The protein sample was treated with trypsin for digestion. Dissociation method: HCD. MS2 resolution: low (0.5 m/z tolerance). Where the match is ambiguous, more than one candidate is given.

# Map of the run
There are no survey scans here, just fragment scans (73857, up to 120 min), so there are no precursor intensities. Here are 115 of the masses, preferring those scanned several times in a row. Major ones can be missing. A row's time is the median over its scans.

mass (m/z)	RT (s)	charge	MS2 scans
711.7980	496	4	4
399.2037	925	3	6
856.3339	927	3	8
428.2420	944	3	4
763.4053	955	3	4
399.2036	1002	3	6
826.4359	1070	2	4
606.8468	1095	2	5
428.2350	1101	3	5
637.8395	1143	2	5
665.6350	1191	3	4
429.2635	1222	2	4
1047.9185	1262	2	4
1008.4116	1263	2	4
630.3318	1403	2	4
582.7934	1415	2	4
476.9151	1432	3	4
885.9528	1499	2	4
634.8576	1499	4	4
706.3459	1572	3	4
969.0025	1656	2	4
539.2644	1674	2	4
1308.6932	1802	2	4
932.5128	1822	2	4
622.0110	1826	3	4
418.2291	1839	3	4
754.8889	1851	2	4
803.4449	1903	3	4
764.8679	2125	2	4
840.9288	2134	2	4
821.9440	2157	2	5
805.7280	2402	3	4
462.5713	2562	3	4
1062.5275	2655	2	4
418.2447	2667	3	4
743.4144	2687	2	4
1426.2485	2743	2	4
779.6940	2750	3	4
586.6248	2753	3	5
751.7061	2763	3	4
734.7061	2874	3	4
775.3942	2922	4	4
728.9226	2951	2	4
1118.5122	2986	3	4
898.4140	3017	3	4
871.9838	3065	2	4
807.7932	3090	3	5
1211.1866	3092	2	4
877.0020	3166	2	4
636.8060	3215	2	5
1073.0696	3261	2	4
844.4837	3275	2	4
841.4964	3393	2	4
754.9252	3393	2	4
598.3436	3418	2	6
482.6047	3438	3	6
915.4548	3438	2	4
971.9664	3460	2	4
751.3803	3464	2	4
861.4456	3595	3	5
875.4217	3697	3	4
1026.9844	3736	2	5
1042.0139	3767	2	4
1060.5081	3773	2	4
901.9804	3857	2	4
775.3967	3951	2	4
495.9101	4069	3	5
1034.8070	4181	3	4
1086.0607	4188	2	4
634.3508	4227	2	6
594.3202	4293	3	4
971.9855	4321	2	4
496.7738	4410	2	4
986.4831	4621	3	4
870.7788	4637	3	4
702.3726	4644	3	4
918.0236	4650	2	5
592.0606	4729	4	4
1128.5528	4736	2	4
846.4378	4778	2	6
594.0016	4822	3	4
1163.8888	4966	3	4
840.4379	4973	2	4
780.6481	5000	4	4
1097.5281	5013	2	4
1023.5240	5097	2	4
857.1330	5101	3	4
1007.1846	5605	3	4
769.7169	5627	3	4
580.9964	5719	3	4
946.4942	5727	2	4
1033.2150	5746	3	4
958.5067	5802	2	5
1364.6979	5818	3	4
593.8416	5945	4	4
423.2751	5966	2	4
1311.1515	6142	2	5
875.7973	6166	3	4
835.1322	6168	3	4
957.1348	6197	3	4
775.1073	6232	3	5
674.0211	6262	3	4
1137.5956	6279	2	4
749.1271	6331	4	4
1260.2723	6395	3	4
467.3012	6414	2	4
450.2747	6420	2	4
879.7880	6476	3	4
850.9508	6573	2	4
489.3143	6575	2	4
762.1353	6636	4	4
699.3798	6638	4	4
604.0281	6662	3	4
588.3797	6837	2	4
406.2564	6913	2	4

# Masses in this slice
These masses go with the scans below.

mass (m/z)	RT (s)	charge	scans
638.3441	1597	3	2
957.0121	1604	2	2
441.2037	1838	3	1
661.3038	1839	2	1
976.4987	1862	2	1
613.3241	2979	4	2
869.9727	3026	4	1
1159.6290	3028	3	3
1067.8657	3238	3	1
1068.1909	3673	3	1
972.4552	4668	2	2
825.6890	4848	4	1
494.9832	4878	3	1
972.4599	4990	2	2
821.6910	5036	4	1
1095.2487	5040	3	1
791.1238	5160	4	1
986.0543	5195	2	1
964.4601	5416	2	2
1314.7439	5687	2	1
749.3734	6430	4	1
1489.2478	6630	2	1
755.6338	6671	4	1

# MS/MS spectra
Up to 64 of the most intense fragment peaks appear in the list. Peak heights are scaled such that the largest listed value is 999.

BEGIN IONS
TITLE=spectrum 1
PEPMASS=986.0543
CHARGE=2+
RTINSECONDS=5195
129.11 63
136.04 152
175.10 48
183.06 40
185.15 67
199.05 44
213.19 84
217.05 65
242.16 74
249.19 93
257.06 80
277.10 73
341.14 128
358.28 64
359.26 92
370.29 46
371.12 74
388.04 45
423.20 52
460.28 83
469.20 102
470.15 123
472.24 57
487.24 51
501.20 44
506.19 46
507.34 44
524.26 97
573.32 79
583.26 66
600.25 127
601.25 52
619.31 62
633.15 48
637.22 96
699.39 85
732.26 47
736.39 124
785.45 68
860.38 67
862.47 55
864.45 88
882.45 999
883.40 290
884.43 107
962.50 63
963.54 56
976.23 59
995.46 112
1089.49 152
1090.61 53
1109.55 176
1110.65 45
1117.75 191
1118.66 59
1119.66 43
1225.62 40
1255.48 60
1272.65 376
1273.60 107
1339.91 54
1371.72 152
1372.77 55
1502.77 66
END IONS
Suggested sequence: VLQQMVYNLPPDITLVK
Chance of being right: 99%
Alternatives: n/a
Fragment annotation: {"129.11": "y(1)-H2O", "136.04": "imm Y", "185.15": "a(2)", "213.19": "b(2)", "341.14": "b(3)", "359.26": "y(3)", "460.28": "y(4)", "469.20": "b(4)", "573.32": "y(5)", "583.26": "b(5)-NH3", "600.25": "b(5)", "601.25": "b(5) isotope", "637.22": "y(11) 2+", "699.39": "b(6)", "785.45": "y(7)", "862.47": "b(7)", "864.45": "y(8)-H2O", "882.45": "y(8)", "883.40": "y(8) isotope", "995.46": "y(9)", "1089.49": "b(9)", "1090.61": "b(9) isotope", "1109.55": "y(10)", "1110.65": "y(10) isotope", "1272.65": "y(11)", "1273.60": "y(11) isotope", "1371.72": "y(12)", "1372.77": "y(12) isotope", "1502.77": "y(13)"}

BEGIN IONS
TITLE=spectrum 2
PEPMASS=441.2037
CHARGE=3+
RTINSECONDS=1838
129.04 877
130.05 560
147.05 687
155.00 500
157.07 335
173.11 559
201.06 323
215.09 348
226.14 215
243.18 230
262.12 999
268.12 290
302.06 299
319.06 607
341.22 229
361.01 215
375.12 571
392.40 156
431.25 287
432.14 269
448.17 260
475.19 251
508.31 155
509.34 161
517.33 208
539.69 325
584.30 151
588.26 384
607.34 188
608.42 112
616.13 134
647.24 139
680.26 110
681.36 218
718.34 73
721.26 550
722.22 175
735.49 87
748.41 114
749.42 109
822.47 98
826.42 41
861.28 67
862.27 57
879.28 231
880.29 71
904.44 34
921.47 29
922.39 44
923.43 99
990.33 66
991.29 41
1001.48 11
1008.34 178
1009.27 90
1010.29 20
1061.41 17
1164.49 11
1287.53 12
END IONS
Suggested sequence: EMAQRMDQANK
Chance of being right: 80%
Alternatives: other (prob. 20%)
Fragment annotation: {"129.04": "y(1)-H2O", "147.05": "y(1)", "243.18": "y(2)-H2O or b(2)-H2O", "588.26": "b(10) 2+", "616.13": "b(5)"}

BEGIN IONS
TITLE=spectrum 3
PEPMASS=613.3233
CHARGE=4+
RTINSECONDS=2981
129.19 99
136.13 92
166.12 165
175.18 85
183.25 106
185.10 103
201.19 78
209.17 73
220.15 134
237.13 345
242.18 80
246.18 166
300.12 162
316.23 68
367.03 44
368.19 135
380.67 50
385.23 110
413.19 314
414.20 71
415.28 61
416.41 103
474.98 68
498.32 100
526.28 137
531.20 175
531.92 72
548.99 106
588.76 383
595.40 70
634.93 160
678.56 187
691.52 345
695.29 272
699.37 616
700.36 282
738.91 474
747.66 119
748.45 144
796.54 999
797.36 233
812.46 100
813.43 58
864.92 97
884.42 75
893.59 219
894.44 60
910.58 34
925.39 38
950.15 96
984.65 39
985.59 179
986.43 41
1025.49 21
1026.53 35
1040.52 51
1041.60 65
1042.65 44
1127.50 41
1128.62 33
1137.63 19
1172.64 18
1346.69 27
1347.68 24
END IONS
Suggested sequence: VHMLALGHPILGDRFYASPEAR
Chance of being right: 99%
Alternatives: n/a
Fragment annotation: {"136.13": "imm Y", "175.18": "y(1)", "209.17": "a(2)", "237.13": "b(2)", "246.18": "y(2)", "368.19": "b(3)", "548.99": "y(9) 2+", "634.93": "y(11) 2+", "691.52": "y(12) 2+", "695.29": "y(19) 3+", "738.91": "y(20) 3+", "796.54": "y(14) 2+", "864.92": "y(15) 2+", "884.42": "y(16)-H2O 2+", "893.59": "y(16) 2+", "950.15": "y(17) 2+", "985.59": "y(18) 2+", "1041.60": "a(10)"}

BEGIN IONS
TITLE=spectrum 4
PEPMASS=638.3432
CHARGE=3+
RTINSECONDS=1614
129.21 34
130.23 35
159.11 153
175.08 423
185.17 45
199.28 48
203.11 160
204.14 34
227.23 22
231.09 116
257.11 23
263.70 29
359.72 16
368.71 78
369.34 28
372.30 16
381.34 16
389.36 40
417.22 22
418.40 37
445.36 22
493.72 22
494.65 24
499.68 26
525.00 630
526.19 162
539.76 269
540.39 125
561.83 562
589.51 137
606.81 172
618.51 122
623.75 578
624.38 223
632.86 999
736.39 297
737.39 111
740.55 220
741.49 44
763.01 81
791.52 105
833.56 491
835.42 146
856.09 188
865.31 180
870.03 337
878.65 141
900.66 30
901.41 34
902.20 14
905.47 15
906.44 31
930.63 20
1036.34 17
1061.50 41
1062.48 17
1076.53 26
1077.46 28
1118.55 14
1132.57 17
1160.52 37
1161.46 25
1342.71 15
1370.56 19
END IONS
Suggested sequence: TEWYREGRVPLHTLR
Chance of being right: 99%
Alternatives: n/a
Fragment annotation: {"159.11": "imm W", "175.08": "y(1)", "203.11": "a(2)", "231.09": "b(2)", "263.70": "y(4) 2+", "417.22": "b(3)", "418.40": "y(7) 2+", "445.36": "y(11) 3+", "499.68": "y(12) 3+", "525.00": "y(9) 2+", "539.76": "b(8) 2+", "561.83": "y(13) 3+", "589.51": "y(10) 2+ or b(9) 2+", "736.39": "y(6)", "737.39": "y(6) isotope", "763.01": "b(12) 2+", "835.42": "y(7)", "865.31": "b(6)", "870.03": "b(14) 2+", "906.44": "y(14) 2+", "1061.50": "b(8)-NH3", "1062.48": "b(8)-NH3 isotope"}

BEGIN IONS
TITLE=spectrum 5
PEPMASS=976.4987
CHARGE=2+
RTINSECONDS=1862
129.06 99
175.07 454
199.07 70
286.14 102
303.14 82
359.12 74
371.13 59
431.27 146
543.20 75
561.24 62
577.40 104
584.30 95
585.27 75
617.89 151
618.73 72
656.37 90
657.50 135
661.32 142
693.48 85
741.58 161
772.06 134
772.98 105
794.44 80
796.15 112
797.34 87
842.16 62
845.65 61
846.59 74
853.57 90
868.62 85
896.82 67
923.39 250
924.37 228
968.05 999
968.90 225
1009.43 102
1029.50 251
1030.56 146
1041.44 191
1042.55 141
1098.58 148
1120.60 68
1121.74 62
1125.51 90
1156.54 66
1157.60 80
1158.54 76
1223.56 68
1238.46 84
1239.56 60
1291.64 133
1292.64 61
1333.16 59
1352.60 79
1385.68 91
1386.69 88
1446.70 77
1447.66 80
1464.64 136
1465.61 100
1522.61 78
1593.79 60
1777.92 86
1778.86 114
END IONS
Suggested sequence: AMRELLLSDEYAEQKR
Chance of being right: 99%
Alternatives: n/a
Fragment annotation: {"175.07": "y(1) or a(2)", "286.14": "y(2)-NH3", "303.14": "y(2)", "359.12": "b(3)", "431.27": "y(3)", "543.20": "y(4)-NH3", "584.30": "b(5)-NH3", "661.32": "b(11) 2+", "794.44": "y(6)", "923.39": "y(7)", "1029.50": "b(9)", "1030.56": "b(9) isotope", "1125.51": "y(9)", "1158.54": "b(10)", "1238.46": "y(10)", "1239.56": "y(10) isotope", "1446.70": "y(12)-H2O", "1447.66": "y(12)-NH3", "1464.64": "y(12)", "1465.61": "y(12) isotope", "1593.79": "y(13)", "1777.92": "b(15)", "1778.86": "b(15) isotope"}

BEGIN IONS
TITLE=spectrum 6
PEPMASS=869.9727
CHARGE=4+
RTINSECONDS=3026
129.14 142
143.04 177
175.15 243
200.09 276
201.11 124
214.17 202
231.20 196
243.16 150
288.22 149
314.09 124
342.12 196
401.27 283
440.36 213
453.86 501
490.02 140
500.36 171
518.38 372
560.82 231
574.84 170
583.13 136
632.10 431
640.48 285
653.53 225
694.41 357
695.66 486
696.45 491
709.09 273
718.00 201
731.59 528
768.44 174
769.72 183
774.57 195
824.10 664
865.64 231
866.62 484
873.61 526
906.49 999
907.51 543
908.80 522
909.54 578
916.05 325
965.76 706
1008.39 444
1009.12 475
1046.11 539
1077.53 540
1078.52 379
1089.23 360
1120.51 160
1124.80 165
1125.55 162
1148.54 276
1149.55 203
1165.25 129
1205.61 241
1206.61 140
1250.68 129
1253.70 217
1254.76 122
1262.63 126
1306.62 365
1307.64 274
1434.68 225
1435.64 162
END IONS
Suggested sequence: AAAQPHRFVGINQAGQVALLQTQGNPDGHVILR
Chance of being right: 99%
Alternatives: n/a
Fragment annotation: {"143.04": "b(2)", "175.15": "y(1)", "214.17": "b(3)", "288.22": "y(2)", "342.12": "b(4)", "401.27": "y(3)", "440.36": "b(8) 2+", "453.86": "y(8) 2+", "490.02": "b(9) 2+", "500.36": "y(4)", "518.38": "b(10) 2+", "574.84": "b(11) 2+", "632.10": "b(12) 2+", "694.41": "y(6)", "718.00": "y(13) 2+", "731.59": "b(14) 2+", "774.57": "y(14) 2+", "824.10": "b(16) 2+", "865.64": "precursor-H2O 4+", "866.62": "y(16) 2+", "873.61": "b(17) 2+", "906.49": "y(8)", "907.51": "y(8) isotope", "908.80": "b(18) 2+", "916.05": "y(17) 2+", "965.76": "b(19) 2+", "1008.39": "y(19) 2+", "1046.11": "y(29) 3+", "1077.53": "y(10)", "1078.52": "y(10) isotope", "1148.54": "b(11)", "1149.55": "b(11) isotope", "1165.25": "y(22) 2+", "1205.61": "y(11)", "1206.61": "y(11) isotope", "1262.63": "b(12)", "1306.62": "y(12)", "1307.64": "y(12) isotope", "1434.68": "y(13)", "1435.64": "y(13) isotope"}

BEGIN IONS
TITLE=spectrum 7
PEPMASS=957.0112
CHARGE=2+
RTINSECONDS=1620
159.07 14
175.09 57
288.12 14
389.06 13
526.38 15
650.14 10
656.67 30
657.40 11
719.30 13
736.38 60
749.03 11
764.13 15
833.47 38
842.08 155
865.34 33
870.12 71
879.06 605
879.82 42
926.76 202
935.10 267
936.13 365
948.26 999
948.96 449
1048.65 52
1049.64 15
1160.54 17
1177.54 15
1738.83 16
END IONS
The same neutral mass as scan 4, at another charge and at about the same time. The peaks in common include scan 4's b(6), b(14) 2+ and y(1).
Suggested sequence: TEWYREGRVPLHTLR
Chance of being right: 99%
Alternatives: n/a
Fragment annotation: {"159.07": "imm W", "175.09": "y(1)", "288.12": "y(2)", "842.08": "y(13) 2+", "865.34": "b(6)", "870.12": "b(14) 2+", "948.26": "precursor-H2O 2+", "948.96": "precursor-NH3 2+", "1048.65": "y(9)", "1049.64": "y(9) isotope", "1177.54": "b(9)", "1738.83": "b(14)"}

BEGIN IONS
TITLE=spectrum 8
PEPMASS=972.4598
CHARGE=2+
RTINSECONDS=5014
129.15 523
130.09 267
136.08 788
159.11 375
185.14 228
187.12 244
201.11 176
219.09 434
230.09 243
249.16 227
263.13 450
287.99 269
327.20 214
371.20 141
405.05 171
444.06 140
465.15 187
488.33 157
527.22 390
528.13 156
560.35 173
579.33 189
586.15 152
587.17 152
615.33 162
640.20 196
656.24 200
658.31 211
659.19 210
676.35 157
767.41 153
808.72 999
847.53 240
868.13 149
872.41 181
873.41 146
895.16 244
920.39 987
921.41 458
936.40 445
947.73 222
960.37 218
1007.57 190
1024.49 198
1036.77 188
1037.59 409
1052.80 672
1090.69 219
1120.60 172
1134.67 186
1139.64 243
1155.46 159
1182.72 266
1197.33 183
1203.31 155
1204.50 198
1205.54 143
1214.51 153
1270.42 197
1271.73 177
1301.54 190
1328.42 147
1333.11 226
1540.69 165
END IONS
Suggested sequence: M(ox)ASVSSGM(ox)QLPPGFKMPF
Chance of being right: 60%
Alternatives: M(ox)ASVSSGMQLPPGFKM(ox)PF (prob. 30%)
Fragment annotation, assuming the first: {"201.11": "b(2)-H2O", "219.09": "b(2)", "263.13": "y(2)", "287.99": "b(3)-H2O", "405.05": "b(4)", "579.33": "b(6)", "920.39": "y(8)", "921.41": "y(8) isotope", "1024.49": "b(10)"}

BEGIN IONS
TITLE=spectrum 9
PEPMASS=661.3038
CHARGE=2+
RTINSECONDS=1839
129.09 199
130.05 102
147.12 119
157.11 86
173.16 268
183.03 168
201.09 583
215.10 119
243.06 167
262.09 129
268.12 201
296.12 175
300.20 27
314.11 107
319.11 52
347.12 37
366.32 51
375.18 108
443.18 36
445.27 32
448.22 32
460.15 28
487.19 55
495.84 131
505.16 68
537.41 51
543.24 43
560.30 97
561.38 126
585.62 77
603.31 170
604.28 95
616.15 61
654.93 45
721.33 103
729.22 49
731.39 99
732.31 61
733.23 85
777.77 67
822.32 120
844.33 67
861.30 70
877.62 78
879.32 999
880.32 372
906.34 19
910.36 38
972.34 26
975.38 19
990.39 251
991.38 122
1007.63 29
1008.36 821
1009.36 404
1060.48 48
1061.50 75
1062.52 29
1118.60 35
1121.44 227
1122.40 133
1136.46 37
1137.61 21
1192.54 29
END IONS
Suggested sequence: EAMQRMDQANK
Chance of being right: 70%
Alternatives: other (prob. 30%)
Fragment annotation: {"129.09": "y(1)-H2O", "147.12": "y(1)", "173.16": "a(2)", "183.03": "b(2)-H2O", "201.09": "b(2)", "243.06": "y(2)-H2O", "314.11": "b(3)-H2O", "495.84": "y(8) 2+ or b(8) 2+", "561.38": "y(9) 2+", "616.15": "b(5)", "729.22": "b(6)-H2O", "972.34": "b(8)-H2O", "990.39": "b(8) or y(8)", "1061.50": "b(9)", "1062.52": "b(9) isotope", "1121.44": "y(9)", "1122.40": "y(9) isotope", "1192.54": "y(10)"}

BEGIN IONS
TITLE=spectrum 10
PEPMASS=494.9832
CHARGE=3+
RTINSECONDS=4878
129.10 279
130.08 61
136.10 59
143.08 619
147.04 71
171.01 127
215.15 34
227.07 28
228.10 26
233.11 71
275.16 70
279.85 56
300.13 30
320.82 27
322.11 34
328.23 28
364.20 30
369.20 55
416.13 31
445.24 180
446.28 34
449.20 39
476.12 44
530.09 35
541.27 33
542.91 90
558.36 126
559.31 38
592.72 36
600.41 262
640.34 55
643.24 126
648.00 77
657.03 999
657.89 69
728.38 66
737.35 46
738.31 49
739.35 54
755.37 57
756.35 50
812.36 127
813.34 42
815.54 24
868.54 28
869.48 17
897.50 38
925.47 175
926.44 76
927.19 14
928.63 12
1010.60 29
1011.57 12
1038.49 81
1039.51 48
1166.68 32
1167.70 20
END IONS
Suggested sequence: GLLDRLSGLLGLKK
Chance of being right: 99%
Alternatives: n/a
Fragment annotation: {"129.10": "y(1)-H2O or y(2)-H2O 2+", "143.08": "a(2)", "147.04": "y(1)", "171.01": "b(2)", "275.16": "y(2)", "369.20": "b(7)-H2O 2+", "445.24": "y(4)", "446.28": "y(4) isotope", "541.27": "y(5)-NH3", "542.91": "y(10) 2+", "558.36": "y(5)", "559.31": "y(5) isotope", "600.41": "y(11) 2+", "640.34": "a(6)", "657.03": "y(12) 2+", "728.38": "y(7)", "737.35": "b(7)-H2O", "738.31": "b(7)-NH3", "755.37": "b(7)", "812.36": "b(8)", "813.34": "b(8) isotope", "815.54": "y(8)", "925.47": "b(9)", "926.44": "b(9) isotope", "928.63": "y(9)", "1038.49": "b(10)", "1039.51": "b(10) isotope"}

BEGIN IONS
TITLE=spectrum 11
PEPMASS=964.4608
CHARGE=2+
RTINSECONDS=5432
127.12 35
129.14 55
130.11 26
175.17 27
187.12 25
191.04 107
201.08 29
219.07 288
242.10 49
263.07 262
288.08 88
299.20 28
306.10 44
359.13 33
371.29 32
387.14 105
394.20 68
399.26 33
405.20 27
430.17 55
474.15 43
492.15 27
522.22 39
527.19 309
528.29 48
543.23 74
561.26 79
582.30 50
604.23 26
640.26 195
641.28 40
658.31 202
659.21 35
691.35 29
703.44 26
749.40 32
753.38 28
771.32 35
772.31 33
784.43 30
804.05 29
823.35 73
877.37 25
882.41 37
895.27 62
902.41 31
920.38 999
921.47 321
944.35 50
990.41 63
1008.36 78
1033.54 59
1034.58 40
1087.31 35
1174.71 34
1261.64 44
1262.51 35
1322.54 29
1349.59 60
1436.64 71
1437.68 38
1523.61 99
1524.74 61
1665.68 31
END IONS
Suggested sequence: M(ox)ASVSSGMQLPPGFKMPF
Chance of being right: 99%
Alternatives: n/a
Fragment annotation: {"191.04": "a(2)", "201.08": "b(2)-H2O", "219.07": "b(2)", "263.07": "y(2)", "288.08": "b(3)-H2O", "306.10": "b(3)", "387.14": "b(4)-H2O", "394.20": "y(3)", "405.20": "b(4)", "474.15": "b(5)-H2O", "492.15": "b(5)", "522.22": "y(4)", "561.26": "b(6)-H2O", "823.35": "y(7)", "877.37": "b(9)-H2O", "895.27": "b(9)", "902.41": "y(8)-H2O", "920.38": "y(8)", "921.47": "y(8) isotope", "990.41": "b(10)-H2O", "1008.36": "b(10)", "1033.54": "y(9)", "1034.58": "y(9) isotope", "1349.59": "y(12)", "1436.64": "y(13)", "1437.68": "y(13) isotope", "1523.61": "y(14)", "1524.74": "y(14) isotope", "1665.68": "b(16)"}

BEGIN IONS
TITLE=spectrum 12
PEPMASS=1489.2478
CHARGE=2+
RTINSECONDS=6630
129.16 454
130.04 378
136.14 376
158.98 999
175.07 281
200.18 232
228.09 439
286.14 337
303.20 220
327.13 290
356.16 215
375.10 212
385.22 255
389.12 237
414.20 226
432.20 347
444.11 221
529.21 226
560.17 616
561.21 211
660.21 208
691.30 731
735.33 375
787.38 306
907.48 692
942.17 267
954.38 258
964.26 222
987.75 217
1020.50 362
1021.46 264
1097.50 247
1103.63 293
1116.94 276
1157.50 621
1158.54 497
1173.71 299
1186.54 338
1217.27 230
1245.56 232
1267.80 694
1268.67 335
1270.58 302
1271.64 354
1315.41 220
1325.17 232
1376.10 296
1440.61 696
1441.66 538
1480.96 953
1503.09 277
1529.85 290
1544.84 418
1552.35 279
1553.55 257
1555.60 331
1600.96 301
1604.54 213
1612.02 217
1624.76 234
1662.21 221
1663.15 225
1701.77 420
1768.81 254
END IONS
Suggested sequence: NLTDYGAFVDLGGVDGLLHITDMAWKR
Chance of being right: 99%
Alternatives: n/a
Fragment annotation: {"136.14": "imm Y", "158.98": "imm W", "175.07": "y(1)", "200.18": "a(2)", "228.09": "b(2)", "303.20": "y(2)", "444.11": "b(4)", "560.17": "y(4)", "561.21": "y(4) isotope", "691.30": "y(5)", "735.33": "b(7)", "907.48": "y(7)", "964.26": "b(9)-NH3", "1020.50": "y(8)", "1021.46": "y(8) isotope", "1157.50": "y(9)", "1158.54": "y(9) isotope", "1186.54": "y(22) 2+", "1267.80": "y(23) 2+", "1270.58": "y(10)", "1325.17": "y(24) 2+", "1376.10": "y(25) 2+", "1440.61": "y(12)", "1441.66": "y(12) isotope", "1555.60": "y(13)", "1768.81": "y(16)"}

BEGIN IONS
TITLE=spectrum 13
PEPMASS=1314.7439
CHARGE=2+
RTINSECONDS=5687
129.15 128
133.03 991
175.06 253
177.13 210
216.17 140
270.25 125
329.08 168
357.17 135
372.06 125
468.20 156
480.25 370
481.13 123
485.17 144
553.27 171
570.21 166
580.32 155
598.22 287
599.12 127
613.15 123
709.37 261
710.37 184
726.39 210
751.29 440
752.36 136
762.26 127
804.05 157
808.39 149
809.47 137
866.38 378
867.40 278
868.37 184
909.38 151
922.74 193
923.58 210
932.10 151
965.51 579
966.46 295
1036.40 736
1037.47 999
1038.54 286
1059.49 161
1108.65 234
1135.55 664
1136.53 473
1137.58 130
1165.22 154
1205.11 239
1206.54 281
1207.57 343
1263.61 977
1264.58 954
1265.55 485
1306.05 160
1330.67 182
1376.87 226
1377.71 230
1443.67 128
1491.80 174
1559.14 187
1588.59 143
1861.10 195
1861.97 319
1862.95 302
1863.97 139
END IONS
Suggested sequence: no confident match

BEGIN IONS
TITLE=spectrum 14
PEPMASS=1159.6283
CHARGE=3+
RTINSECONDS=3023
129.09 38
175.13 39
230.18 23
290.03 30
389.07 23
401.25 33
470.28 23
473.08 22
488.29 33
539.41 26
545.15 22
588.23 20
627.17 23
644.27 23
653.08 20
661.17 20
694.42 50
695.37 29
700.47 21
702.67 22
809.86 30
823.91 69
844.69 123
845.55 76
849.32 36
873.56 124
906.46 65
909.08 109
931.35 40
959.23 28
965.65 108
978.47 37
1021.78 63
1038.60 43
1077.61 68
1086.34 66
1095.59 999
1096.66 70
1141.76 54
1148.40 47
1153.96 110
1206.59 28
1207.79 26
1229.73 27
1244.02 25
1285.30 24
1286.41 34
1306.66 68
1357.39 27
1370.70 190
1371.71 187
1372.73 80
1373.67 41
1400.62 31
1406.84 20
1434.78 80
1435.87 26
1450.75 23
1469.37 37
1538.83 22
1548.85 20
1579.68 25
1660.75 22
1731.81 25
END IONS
Same neutral mass as scan 6, in a different charge state and at about the same time. The peaks in common include scan 6's b(19) 2+, y(1), y(3), y(6), y(8), y(10), y(12) and y(13).
Suggested sequence: AAAQPHRFVGINQAGQVALLQTQGNPDGHVILR
Chance of being right: 90%
Alternatives: n/a
Fragment annotation: {"175.13": "y(1)", "401.25": "y(3)", "539.41": "y(10) 2+", "694.42": "y(6)", "695.37": "y(6) isotope", "823.91": "b(16) 2+", "873.56": "b(17) 2+", "906.46": "y(8)", "909.08": "b(18) 2+", "965.65": "b(19) 2+", "978.47": "b(9)", "1077.61": "y(10)", "1095.59": "b(32)-H2O 3+", "1153.96": "precursor-H2O 3+", "1286.41": "b(25) 2+", "1306.66": "y(12)", "1434.78": "y(13)", "1435.87": "y(13) isotope", "1538.83": "b(30) 2+", "1731.81": "y(16)"}

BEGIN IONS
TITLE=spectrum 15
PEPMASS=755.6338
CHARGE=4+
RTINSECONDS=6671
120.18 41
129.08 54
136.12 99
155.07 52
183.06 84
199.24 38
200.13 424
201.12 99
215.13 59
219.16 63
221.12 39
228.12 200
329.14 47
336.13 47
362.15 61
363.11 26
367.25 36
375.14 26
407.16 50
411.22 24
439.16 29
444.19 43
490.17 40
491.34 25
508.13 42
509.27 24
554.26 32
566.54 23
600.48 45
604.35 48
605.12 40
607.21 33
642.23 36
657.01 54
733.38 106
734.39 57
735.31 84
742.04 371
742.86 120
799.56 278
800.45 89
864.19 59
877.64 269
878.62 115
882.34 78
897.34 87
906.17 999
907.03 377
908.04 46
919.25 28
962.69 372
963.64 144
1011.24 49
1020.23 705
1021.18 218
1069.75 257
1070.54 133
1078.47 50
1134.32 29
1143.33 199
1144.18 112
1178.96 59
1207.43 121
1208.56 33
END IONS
Compared with scan 12, this peptide measures about 42.03 Da heavier. The peaks in common include scan 12's b(2), b(4) and b(7). Shifted by that mass, divided by the ion's charge: that scan's y(5) to 733.38, y(22) 2+ to 1207.43.
Suggested sequence: NLTDYGAFVDLGGVDGLLHITDMAWK(ac)R
Chance of being right: 60%
Alternatives: other (prob. 40%)
Fragment annotation: {"120.18": "imm F", "136.12": "imm Y", "200.13": "a(2)", "228.12": "b(2)", "329.14": "b(3)", "367.25": "y(5) 2+", "444.19": "b(4)", "600.48": "y(9) 2+", "607.21": "b(5)", "657.01": "y(10) 2+", "733.38": "y(5)", "734.39": "y(5) isotope", "735.31": "b(7)", "742.04": "y(12) 2+", "799.56": "y(13) 2+", "877.64": "y(15) 2+", "882.34": "b(8)", "906.17": "y(16) 2+", "962.69": "y(17) 2+", "1020.23": "y(18) 2+", "1069.75": "y(19) 2+", "1078.47": "b(10)-H2O", "1143.33": "y(20) 2+", "1207.43": "y(22) 2+"}

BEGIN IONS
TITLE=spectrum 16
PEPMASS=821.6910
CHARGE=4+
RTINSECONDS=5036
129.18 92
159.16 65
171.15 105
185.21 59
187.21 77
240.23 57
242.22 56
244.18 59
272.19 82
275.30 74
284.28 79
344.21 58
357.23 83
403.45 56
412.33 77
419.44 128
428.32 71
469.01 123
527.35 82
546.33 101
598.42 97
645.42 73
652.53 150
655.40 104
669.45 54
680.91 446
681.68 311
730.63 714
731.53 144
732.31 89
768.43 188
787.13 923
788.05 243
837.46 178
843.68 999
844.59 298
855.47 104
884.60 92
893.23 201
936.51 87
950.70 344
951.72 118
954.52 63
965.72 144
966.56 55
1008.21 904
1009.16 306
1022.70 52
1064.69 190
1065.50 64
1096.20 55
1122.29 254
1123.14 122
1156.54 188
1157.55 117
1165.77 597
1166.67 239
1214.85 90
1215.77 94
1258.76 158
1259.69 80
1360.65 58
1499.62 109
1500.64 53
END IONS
Suggested sequence: VALQDAGLSVSDIDDVILVGGQTRMPMVQKK
Chance of being right: 99%
Alternatives: n/a
Fragment annotation: {"129.18": "y(1)-H2O", "171.15": "b(2)", "275.30": "y(2)", "284.28": "b(3)", "403.45": "y(3)", "412.33": "b(4)", "428.32": "b(9) 2+", "527.35": "b(5)", "598.42": "b(6)", "652.53": "y(11) 2+", "655.40": "b(7)", "680.91": "y(12) 2+", "730.63": "y(6) or y(13) 2+", "768.43": "b(8)", "787.13": "y(14) 2+", "837.46": "b(9)-H2O", "843.68": "y(15) 2+", "855.47": "b(9)", "893.23": "y(16) 2+", "936.51": "b(10)-H2O", "950.70": "y(17) 2+", "954.52": "b(10)", "1008.21": "y(18) 2+", "1064.69": "y(19) 2+", "1122.29": "y(20) 2+", "1156.54": "b(12)", "1157.55": "b(12) isotope", "1165.77": "y(21) 2+", "1258.76": "y(23) 2+", "1360.65": "y(12)", "1499.62": "b(15)", "1500.64": "b(15) isotope"}

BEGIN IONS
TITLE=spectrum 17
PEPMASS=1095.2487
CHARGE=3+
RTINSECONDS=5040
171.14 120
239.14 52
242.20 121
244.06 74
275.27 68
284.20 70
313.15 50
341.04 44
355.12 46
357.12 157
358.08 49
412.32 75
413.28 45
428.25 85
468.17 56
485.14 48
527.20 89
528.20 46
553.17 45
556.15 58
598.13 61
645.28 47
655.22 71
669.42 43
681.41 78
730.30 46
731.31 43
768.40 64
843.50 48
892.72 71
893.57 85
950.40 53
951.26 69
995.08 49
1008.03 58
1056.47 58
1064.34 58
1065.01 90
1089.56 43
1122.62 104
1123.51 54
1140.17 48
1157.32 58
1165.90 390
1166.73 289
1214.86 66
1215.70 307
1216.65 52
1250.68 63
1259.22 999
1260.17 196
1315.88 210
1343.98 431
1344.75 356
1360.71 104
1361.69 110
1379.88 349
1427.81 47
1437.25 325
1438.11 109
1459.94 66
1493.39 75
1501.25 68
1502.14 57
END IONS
Same neutral mass as scan 16, at another charge and at about the same time. Shared peaks include scan 16's b(7), b(8), b(9) 2+, y(2), y(12), y(18) 2+, y(19) 2+ and y(21) 2+.
Suggested sequence: VALQDAGLSVSDIDDVILVGGQTRMPMVQKK
Chance of being right: 99%
Alternatives: n/a
Fragment annotation: {"171.14": "b(2)", "275.27": "y(2)", "284.20": "b(3)", "412.32": "b(4)", "428.25": "b(9) 2+", "527.20": "b(5)", "598.13": "b(6)", "655.22": "b(7)", "768.40": "b(8)", "1008.03": "y(18) 2+", "1065.01": "y(19) 2+", "1165.90": "y(21) 2+", "1343.98": "y(25) 2+", "1360.71": "y(12)", "1361.69": "y(12) isotope", "1427.81": "y(27)-H2O 2+", "1459.94": "y(13)"}

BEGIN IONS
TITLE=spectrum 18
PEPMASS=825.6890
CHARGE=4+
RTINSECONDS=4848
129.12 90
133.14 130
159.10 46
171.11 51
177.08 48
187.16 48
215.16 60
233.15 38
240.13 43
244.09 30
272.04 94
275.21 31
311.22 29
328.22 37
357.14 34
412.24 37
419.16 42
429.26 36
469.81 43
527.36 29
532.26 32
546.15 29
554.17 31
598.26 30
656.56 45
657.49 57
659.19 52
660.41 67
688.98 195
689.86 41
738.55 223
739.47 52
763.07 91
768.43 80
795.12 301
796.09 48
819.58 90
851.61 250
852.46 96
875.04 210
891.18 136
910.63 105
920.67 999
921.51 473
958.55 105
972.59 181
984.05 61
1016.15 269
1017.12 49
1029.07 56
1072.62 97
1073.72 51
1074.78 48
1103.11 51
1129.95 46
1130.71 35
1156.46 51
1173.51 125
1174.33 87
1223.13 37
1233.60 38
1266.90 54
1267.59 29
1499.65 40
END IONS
Compared with scan 16, the neutral mass is about 15.99 Da heavier. Shared peaks include that scan's b(2), b(4), b(5), b(6), b(8), b(12), b(15) and y(2). Shifted by that mass, divided by the ion's charge: scan 16's y(11) 2+ to 660.41, y(12) 2+ to 688.98, y(14) 2+ to 795.12, y(15) 2+ to 851.61, y(17) 2+ to 958.55.
Suggested sequence: VALQDAGLSVSDIDDVILVGGQTRMPM(ox)VQKK
Chance of being right: 55%
Alternatives: VALQDAGLSVSDIDDVILVGGQTRM(ox)PMVQKK (prob. 40%)
Fragment annotation, assuming the first: {"129.12": "y(1)-H2O", "171.11": "b(2)", "275.21": "y(2)", "412.24": "b(4)", "527.36": "b(5)", "598.26": "b(6)", "660.41": "y(11) 2+", "688.98": "y(12) 2+", "738.55": "y(13) 2+", "768.43": "b(8)", "795.12": "y(14) 2+", "851.61": "y(15) 2+", "958.55": "y(17) 2+", "1016.15": "y(18) 2+", "1072.62": "y(19) 2+", "1129.95": "y(20) 2+", "1156.46": "b(12)", "1173.51": "y(21) 2+", "1223.13": "y(22) 2+", "1266.90": "y(23) 2+", "1499.65": "b(15)"}

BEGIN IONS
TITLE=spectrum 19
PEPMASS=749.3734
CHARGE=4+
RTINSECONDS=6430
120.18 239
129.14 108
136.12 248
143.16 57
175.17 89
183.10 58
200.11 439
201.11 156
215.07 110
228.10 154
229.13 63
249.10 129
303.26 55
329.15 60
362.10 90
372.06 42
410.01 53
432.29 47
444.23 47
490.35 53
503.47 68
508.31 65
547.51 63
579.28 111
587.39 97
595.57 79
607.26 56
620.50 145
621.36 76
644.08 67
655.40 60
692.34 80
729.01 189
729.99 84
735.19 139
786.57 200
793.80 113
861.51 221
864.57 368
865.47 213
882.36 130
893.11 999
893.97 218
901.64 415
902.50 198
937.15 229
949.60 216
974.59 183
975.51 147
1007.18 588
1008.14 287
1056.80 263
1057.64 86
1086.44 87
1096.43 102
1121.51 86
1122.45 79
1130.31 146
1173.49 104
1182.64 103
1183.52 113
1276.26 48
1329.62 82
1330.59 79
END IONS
Suggested sequence: NLTDYGAFVDLGGVDGLLHITDM(ox)AWKR picked at isotope +1
Chance of being right: 85%
Alternatives: other (prob. 15%)
Fragment annotation: {"120.18": "imm F", "136.12": "imm Y", "175.17": "y(1)", "200.11": "a(2)", "228.10": "b(2)", "303.26": "y(2)", "329.15": "b(3)", "444.23": "b(4)", "579.28": "a(5)", "587.39": "y(9) 2+", "607.26": "b(5)", "644.08": "y(10) 2+", "729.01": "y(12) 2+", "735.19": "b(7)", "786.57": "y(13) 2+", "864.57": "y(15) 2+", "882.36": "b(8)", "893.11": "y(16) 2+", "949.60": "y(17) 2+", "1007.18": "y(18) 2+", "1056.80": "y(19) 2+", "1086.44": "b(21) 2+", "1096.43": "b(10)", "1130.31": "y(20) 2+", "1173.49": "y(9)"}

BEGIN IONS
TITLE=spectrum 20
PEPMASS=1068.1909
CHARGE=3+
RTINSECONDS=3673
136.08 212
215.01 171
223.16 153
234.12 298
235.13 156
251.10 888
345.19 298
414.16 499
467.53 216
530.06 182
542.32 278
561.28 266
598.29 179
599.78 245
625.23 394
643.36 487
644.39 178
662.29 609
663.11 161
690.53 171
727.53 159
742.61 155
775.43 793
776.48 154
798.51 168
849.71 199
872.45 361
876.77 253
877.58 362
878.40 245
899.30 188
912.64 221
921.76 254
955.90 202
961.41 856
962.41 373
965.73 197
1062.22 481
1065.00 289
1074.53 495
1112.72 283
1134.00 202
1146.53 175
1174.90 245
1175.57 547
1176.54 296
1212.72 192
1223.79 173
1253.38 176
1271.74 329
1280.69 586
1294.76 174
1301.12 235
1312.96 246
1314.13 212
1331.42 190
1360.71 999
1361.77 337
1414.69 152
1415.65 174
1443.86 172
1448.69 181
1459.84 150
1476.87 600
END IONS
Suggested sequence: LHYQTPNKSEQ(deam)EGTEVGQTLWLTTDVAR
Chance of being right: 65%
Alternatives: LHYQTPN(deam)KSEQEGTEVGQTLWLTTDVAR (prob. 25%)
Fragment annotation, assuming the first: {"136.08": "imm Y", "223.16": "a(2)", "251.10": "b(2)", "345.19": "y(3)", "414.16": "b(3)", "542.32": "b(4)", "561.28": "y(5)", "599.78": "b(10) 2+", "625.23": "b(5)-H2O", "643.36": "b(5)", "644.39": "b(5) isotope", "662.29": "y(6)", "663.11": "y(6) isotope", "775.43": "y(7)", "776.48": "y(7) isotope", "872.45": "b(15) 2+", "921.76": "b(16) 2+", "961.41": "y(8)", "962.41": "y(8) isotope", "1062.22": "precursor-H2O 3+", "1065.00": "b(19) 2+", "1074.53": "y(9)", "1112.72": "b(20)-H2O 2+", "1174.90": "y(21) 2+", "1175.57": "y(10)", "1176.54": "y(10) isotope", "1280.69": "y(23) 2+", "1331.42": "y(24) 2+", "1360.71": "y(12)", "1361.77": "y(12) isotope", "1459.84": "y(13)", "1476.87": "y(26) 2+"}

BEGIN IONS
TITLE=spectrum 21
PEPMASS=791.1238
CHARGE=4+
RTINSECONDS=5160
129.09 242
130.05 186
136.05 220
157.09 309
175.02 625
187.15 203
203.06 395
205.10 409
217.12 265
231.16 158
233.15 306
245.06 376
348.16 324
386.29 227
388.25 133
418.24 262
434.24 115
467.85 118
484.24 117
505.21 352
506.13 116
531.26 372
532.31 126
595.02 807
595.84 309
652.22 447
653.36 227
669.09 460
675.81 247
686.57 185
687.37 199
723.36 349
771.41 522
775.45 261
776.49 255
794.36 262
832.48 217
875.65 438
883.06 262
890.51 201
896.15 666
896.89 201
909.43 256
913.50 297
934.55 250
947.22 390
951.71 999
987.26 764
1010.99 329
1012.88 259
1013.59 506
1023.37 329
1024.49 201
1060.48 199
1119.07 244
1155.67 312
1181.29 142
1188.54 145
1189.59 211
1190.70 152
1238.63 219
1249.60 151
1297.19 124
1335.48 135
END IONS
Suggested sequence: MASGEPLNDDDRKPWLQALN(deam)DAAFAMQR
Chance of being right: 50%
Alternatives: MASGEPLN(deam)DDDRKPWLQALNDAAFAMQR (prob. 20%); MASGEPLNDDDRKPWLQ(deam)ALNDAAFAMQR (prob. 20%)
Fragment annotation, assuming the first: {"157.09": "y(1)-H2O", "175.02": "y(1) or a(2)", "203.06": "b(2)", "434.24": "y(3)", "505.21": "y(4)", "506.13": "y(4) isotope", "652.22": "y(5)", "653.36": "y(5) isotope", "675.81": "b(18) 3+", "723.36": "y(6)", "794.36": "y(7)", "896.15": "y(23) 3+", "909.43": "y(8)", "913.50": "b(16) 2+", "987.26": "y(26) 3+", "1010.99": "y(27) 3+", "1012.88": "b(18) 2+", "1060.48": "b(19)-H2O 2+", "1238.63": "y(21) 2+"}

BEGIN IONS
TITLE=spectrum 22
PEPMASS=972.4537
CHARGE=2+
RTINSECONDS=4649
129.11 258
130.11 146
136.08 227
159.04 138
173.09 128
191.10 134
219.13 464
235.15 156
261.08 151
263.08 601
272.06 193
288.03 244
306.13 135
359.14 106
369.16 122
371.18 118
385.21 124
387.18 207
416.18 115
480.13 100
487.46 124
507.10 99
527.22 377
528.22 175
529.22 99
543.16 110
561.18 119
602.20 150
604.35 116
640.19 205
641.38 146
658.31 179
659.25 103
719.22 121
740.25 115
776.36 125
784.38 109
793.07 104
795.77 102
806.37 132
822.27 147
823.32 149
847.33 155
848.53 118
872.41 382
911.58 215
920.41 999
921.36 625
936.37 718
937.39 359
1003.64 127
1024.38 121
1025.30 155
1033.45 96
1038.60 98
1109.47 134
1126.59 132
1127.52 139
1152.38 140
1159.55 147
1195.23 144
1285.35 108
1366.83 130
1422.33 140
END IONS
Compared with scan 11, this peptide measures about 15.99 Da heavier. The peaks in common include that scan's b(2), b(3), y(2), y(7), y(8) and y(9). Shifted by that mass: scan 11's b(10) to 1024.38.
Suggested sequence: M(ox)ASVSSGM(ox)QLPPGFKMPF
Chance of being right: 90%
Alternatives: n/a
Fragment annotation: {"191.10": "a(2)", "219.13": "b(2)", "263.08": "y(2)", "288.03": "b(3)-H2O", "306.13": "b(3)", "387.18": "b(4)-H2O", "561.18": "b(6)-H2O", "806.37": "y(7)-NH3", "823.32": "y(7)", "920.41": "y(8)", "921.36": "y(8) isotope", "1024.38": "b(10)", "1033.45": "y(9)"}

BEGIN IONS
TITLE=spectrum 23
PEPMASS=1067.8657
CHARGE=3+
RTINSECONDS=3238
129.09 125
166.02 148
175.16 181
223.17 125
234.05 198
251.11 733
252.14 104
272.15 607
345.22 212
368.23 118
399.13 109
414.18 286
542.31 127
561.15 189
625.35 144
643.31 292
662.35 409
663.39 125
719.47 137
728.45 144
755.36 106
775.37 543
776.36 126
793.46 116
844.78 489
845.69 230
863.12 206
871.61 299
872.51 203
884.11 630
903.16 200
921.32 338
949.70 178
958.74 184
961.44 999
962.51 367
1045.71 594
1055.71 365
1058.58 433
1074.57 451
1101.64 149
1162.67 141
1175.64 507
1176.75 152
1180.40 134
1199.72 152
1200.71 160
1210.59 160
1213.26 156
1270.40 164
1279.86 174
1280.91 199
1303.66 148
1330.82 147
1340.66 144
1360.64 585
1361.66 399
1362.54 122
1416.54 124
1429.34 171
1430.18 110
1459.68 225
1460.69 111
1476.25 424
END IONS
Suggested sequence: LHYQTPNKSEQEGTEVGQTLWLTTDVAR
Chance of being right: 99%
Alternatives: n/a
Fragment annotation: {"175.16": "y(1)", "223.17": "a(2)", "251.11": "b(2)", "345.22": "y(3)", "414.18": "b(3)", "542.31": "b(4)", "561.15": "y(5)", "625.35": "b(5)-H2O", "643.31": "b(5)", "662.35": "y(6)", "663.39": "y(6) isotope", "728.45": "b(12) 2+", "775.37": "y(7)", "776.36": "y(7) isotope", "921.32": "b(16) 2+", "961.44": "y(8)", "962.51": "y(8) isotope", "1055.71": "b(19)-H2O 2+", "1074.57": "y(9)", "1101.64": "y(20)-H2O 2+", "1175.64": "y(10)", "1176.75": "y(10) isotope", "1303.66": "y(11)", "1330.82": "y(24) 2+", "1360.64": "y(12)", "1361.66": "y(12) isotope", "1429.34": "b(25) 2+", "1459.68": "y(13)", "1460.69": "y(13) isotope", "1476.25": "y(26) 2+"}

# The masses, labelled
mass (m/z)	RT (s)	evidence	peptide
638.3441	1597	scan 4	TEWYREGRVPLHTLR
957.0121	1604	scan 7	TEWYREGRVPLHTLR
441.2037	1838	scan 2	EMAQRMDQANK (uncertain)
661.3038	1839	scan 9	EAMQRMDQANK (uncertain)
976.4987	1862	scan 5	AMRELLLSDEYAEQKR
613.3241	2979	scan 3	VHMLALGHPILGDRFYASPEAR
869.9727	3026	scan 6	AAAQPHRFVGINQAGQVALLQTQGNPDGHVILR
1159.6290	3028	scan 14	AAAQPHRFVGINQAGQVALLQTQGNPDGHVILR
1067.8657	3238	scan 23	LHYQTPNKSEQEGTEVGQTLWLTTDVAR
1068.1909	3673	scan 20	LHYQTPNKSEQ(deam)EGTEVGQTLWLTTDVAR (site uncertain)
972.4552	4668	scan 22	M(ox)ASVSSGM(ox)QLPPGFKMPF
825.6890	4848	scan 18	VALQDAGLSVSDIDDVILVGGQTRMPM(ox)VQKK (site uncertain)
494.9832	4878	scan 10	GLLDRLSGLLGLKK
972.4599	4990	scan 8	M(ox)ASVSSGM(ox)QLPPGFKMPF (site uncertain)
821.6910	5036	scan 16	VALQDAGLSVSDIDDVILVGGQTRMPMVQKK
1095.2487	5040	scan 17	VALQDAGLSVSDIDDVILVGGQTRMPMVQKK
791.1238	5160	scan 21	MASGEPLNDDDRKPWLQALN(deam)DAAFAMQR (site uncertain)
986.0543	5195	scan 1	VLQQMVYNLPPDITLVK
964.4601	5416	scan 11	M(ox)ASVSSGMQLPPGFKMPF
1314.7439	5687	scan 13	unknown
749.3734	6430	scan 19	NLTDYGAFVDLGGVDGLLHITDM(ox)AWKR picked at isotope +1
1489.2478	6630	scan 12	NLTDYGAFVDLGGVDGLLHITDMAWKR
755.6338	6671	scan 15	NLTDYGAFVDLGGVDGLLHITDMAWK(ac)R (uncertain)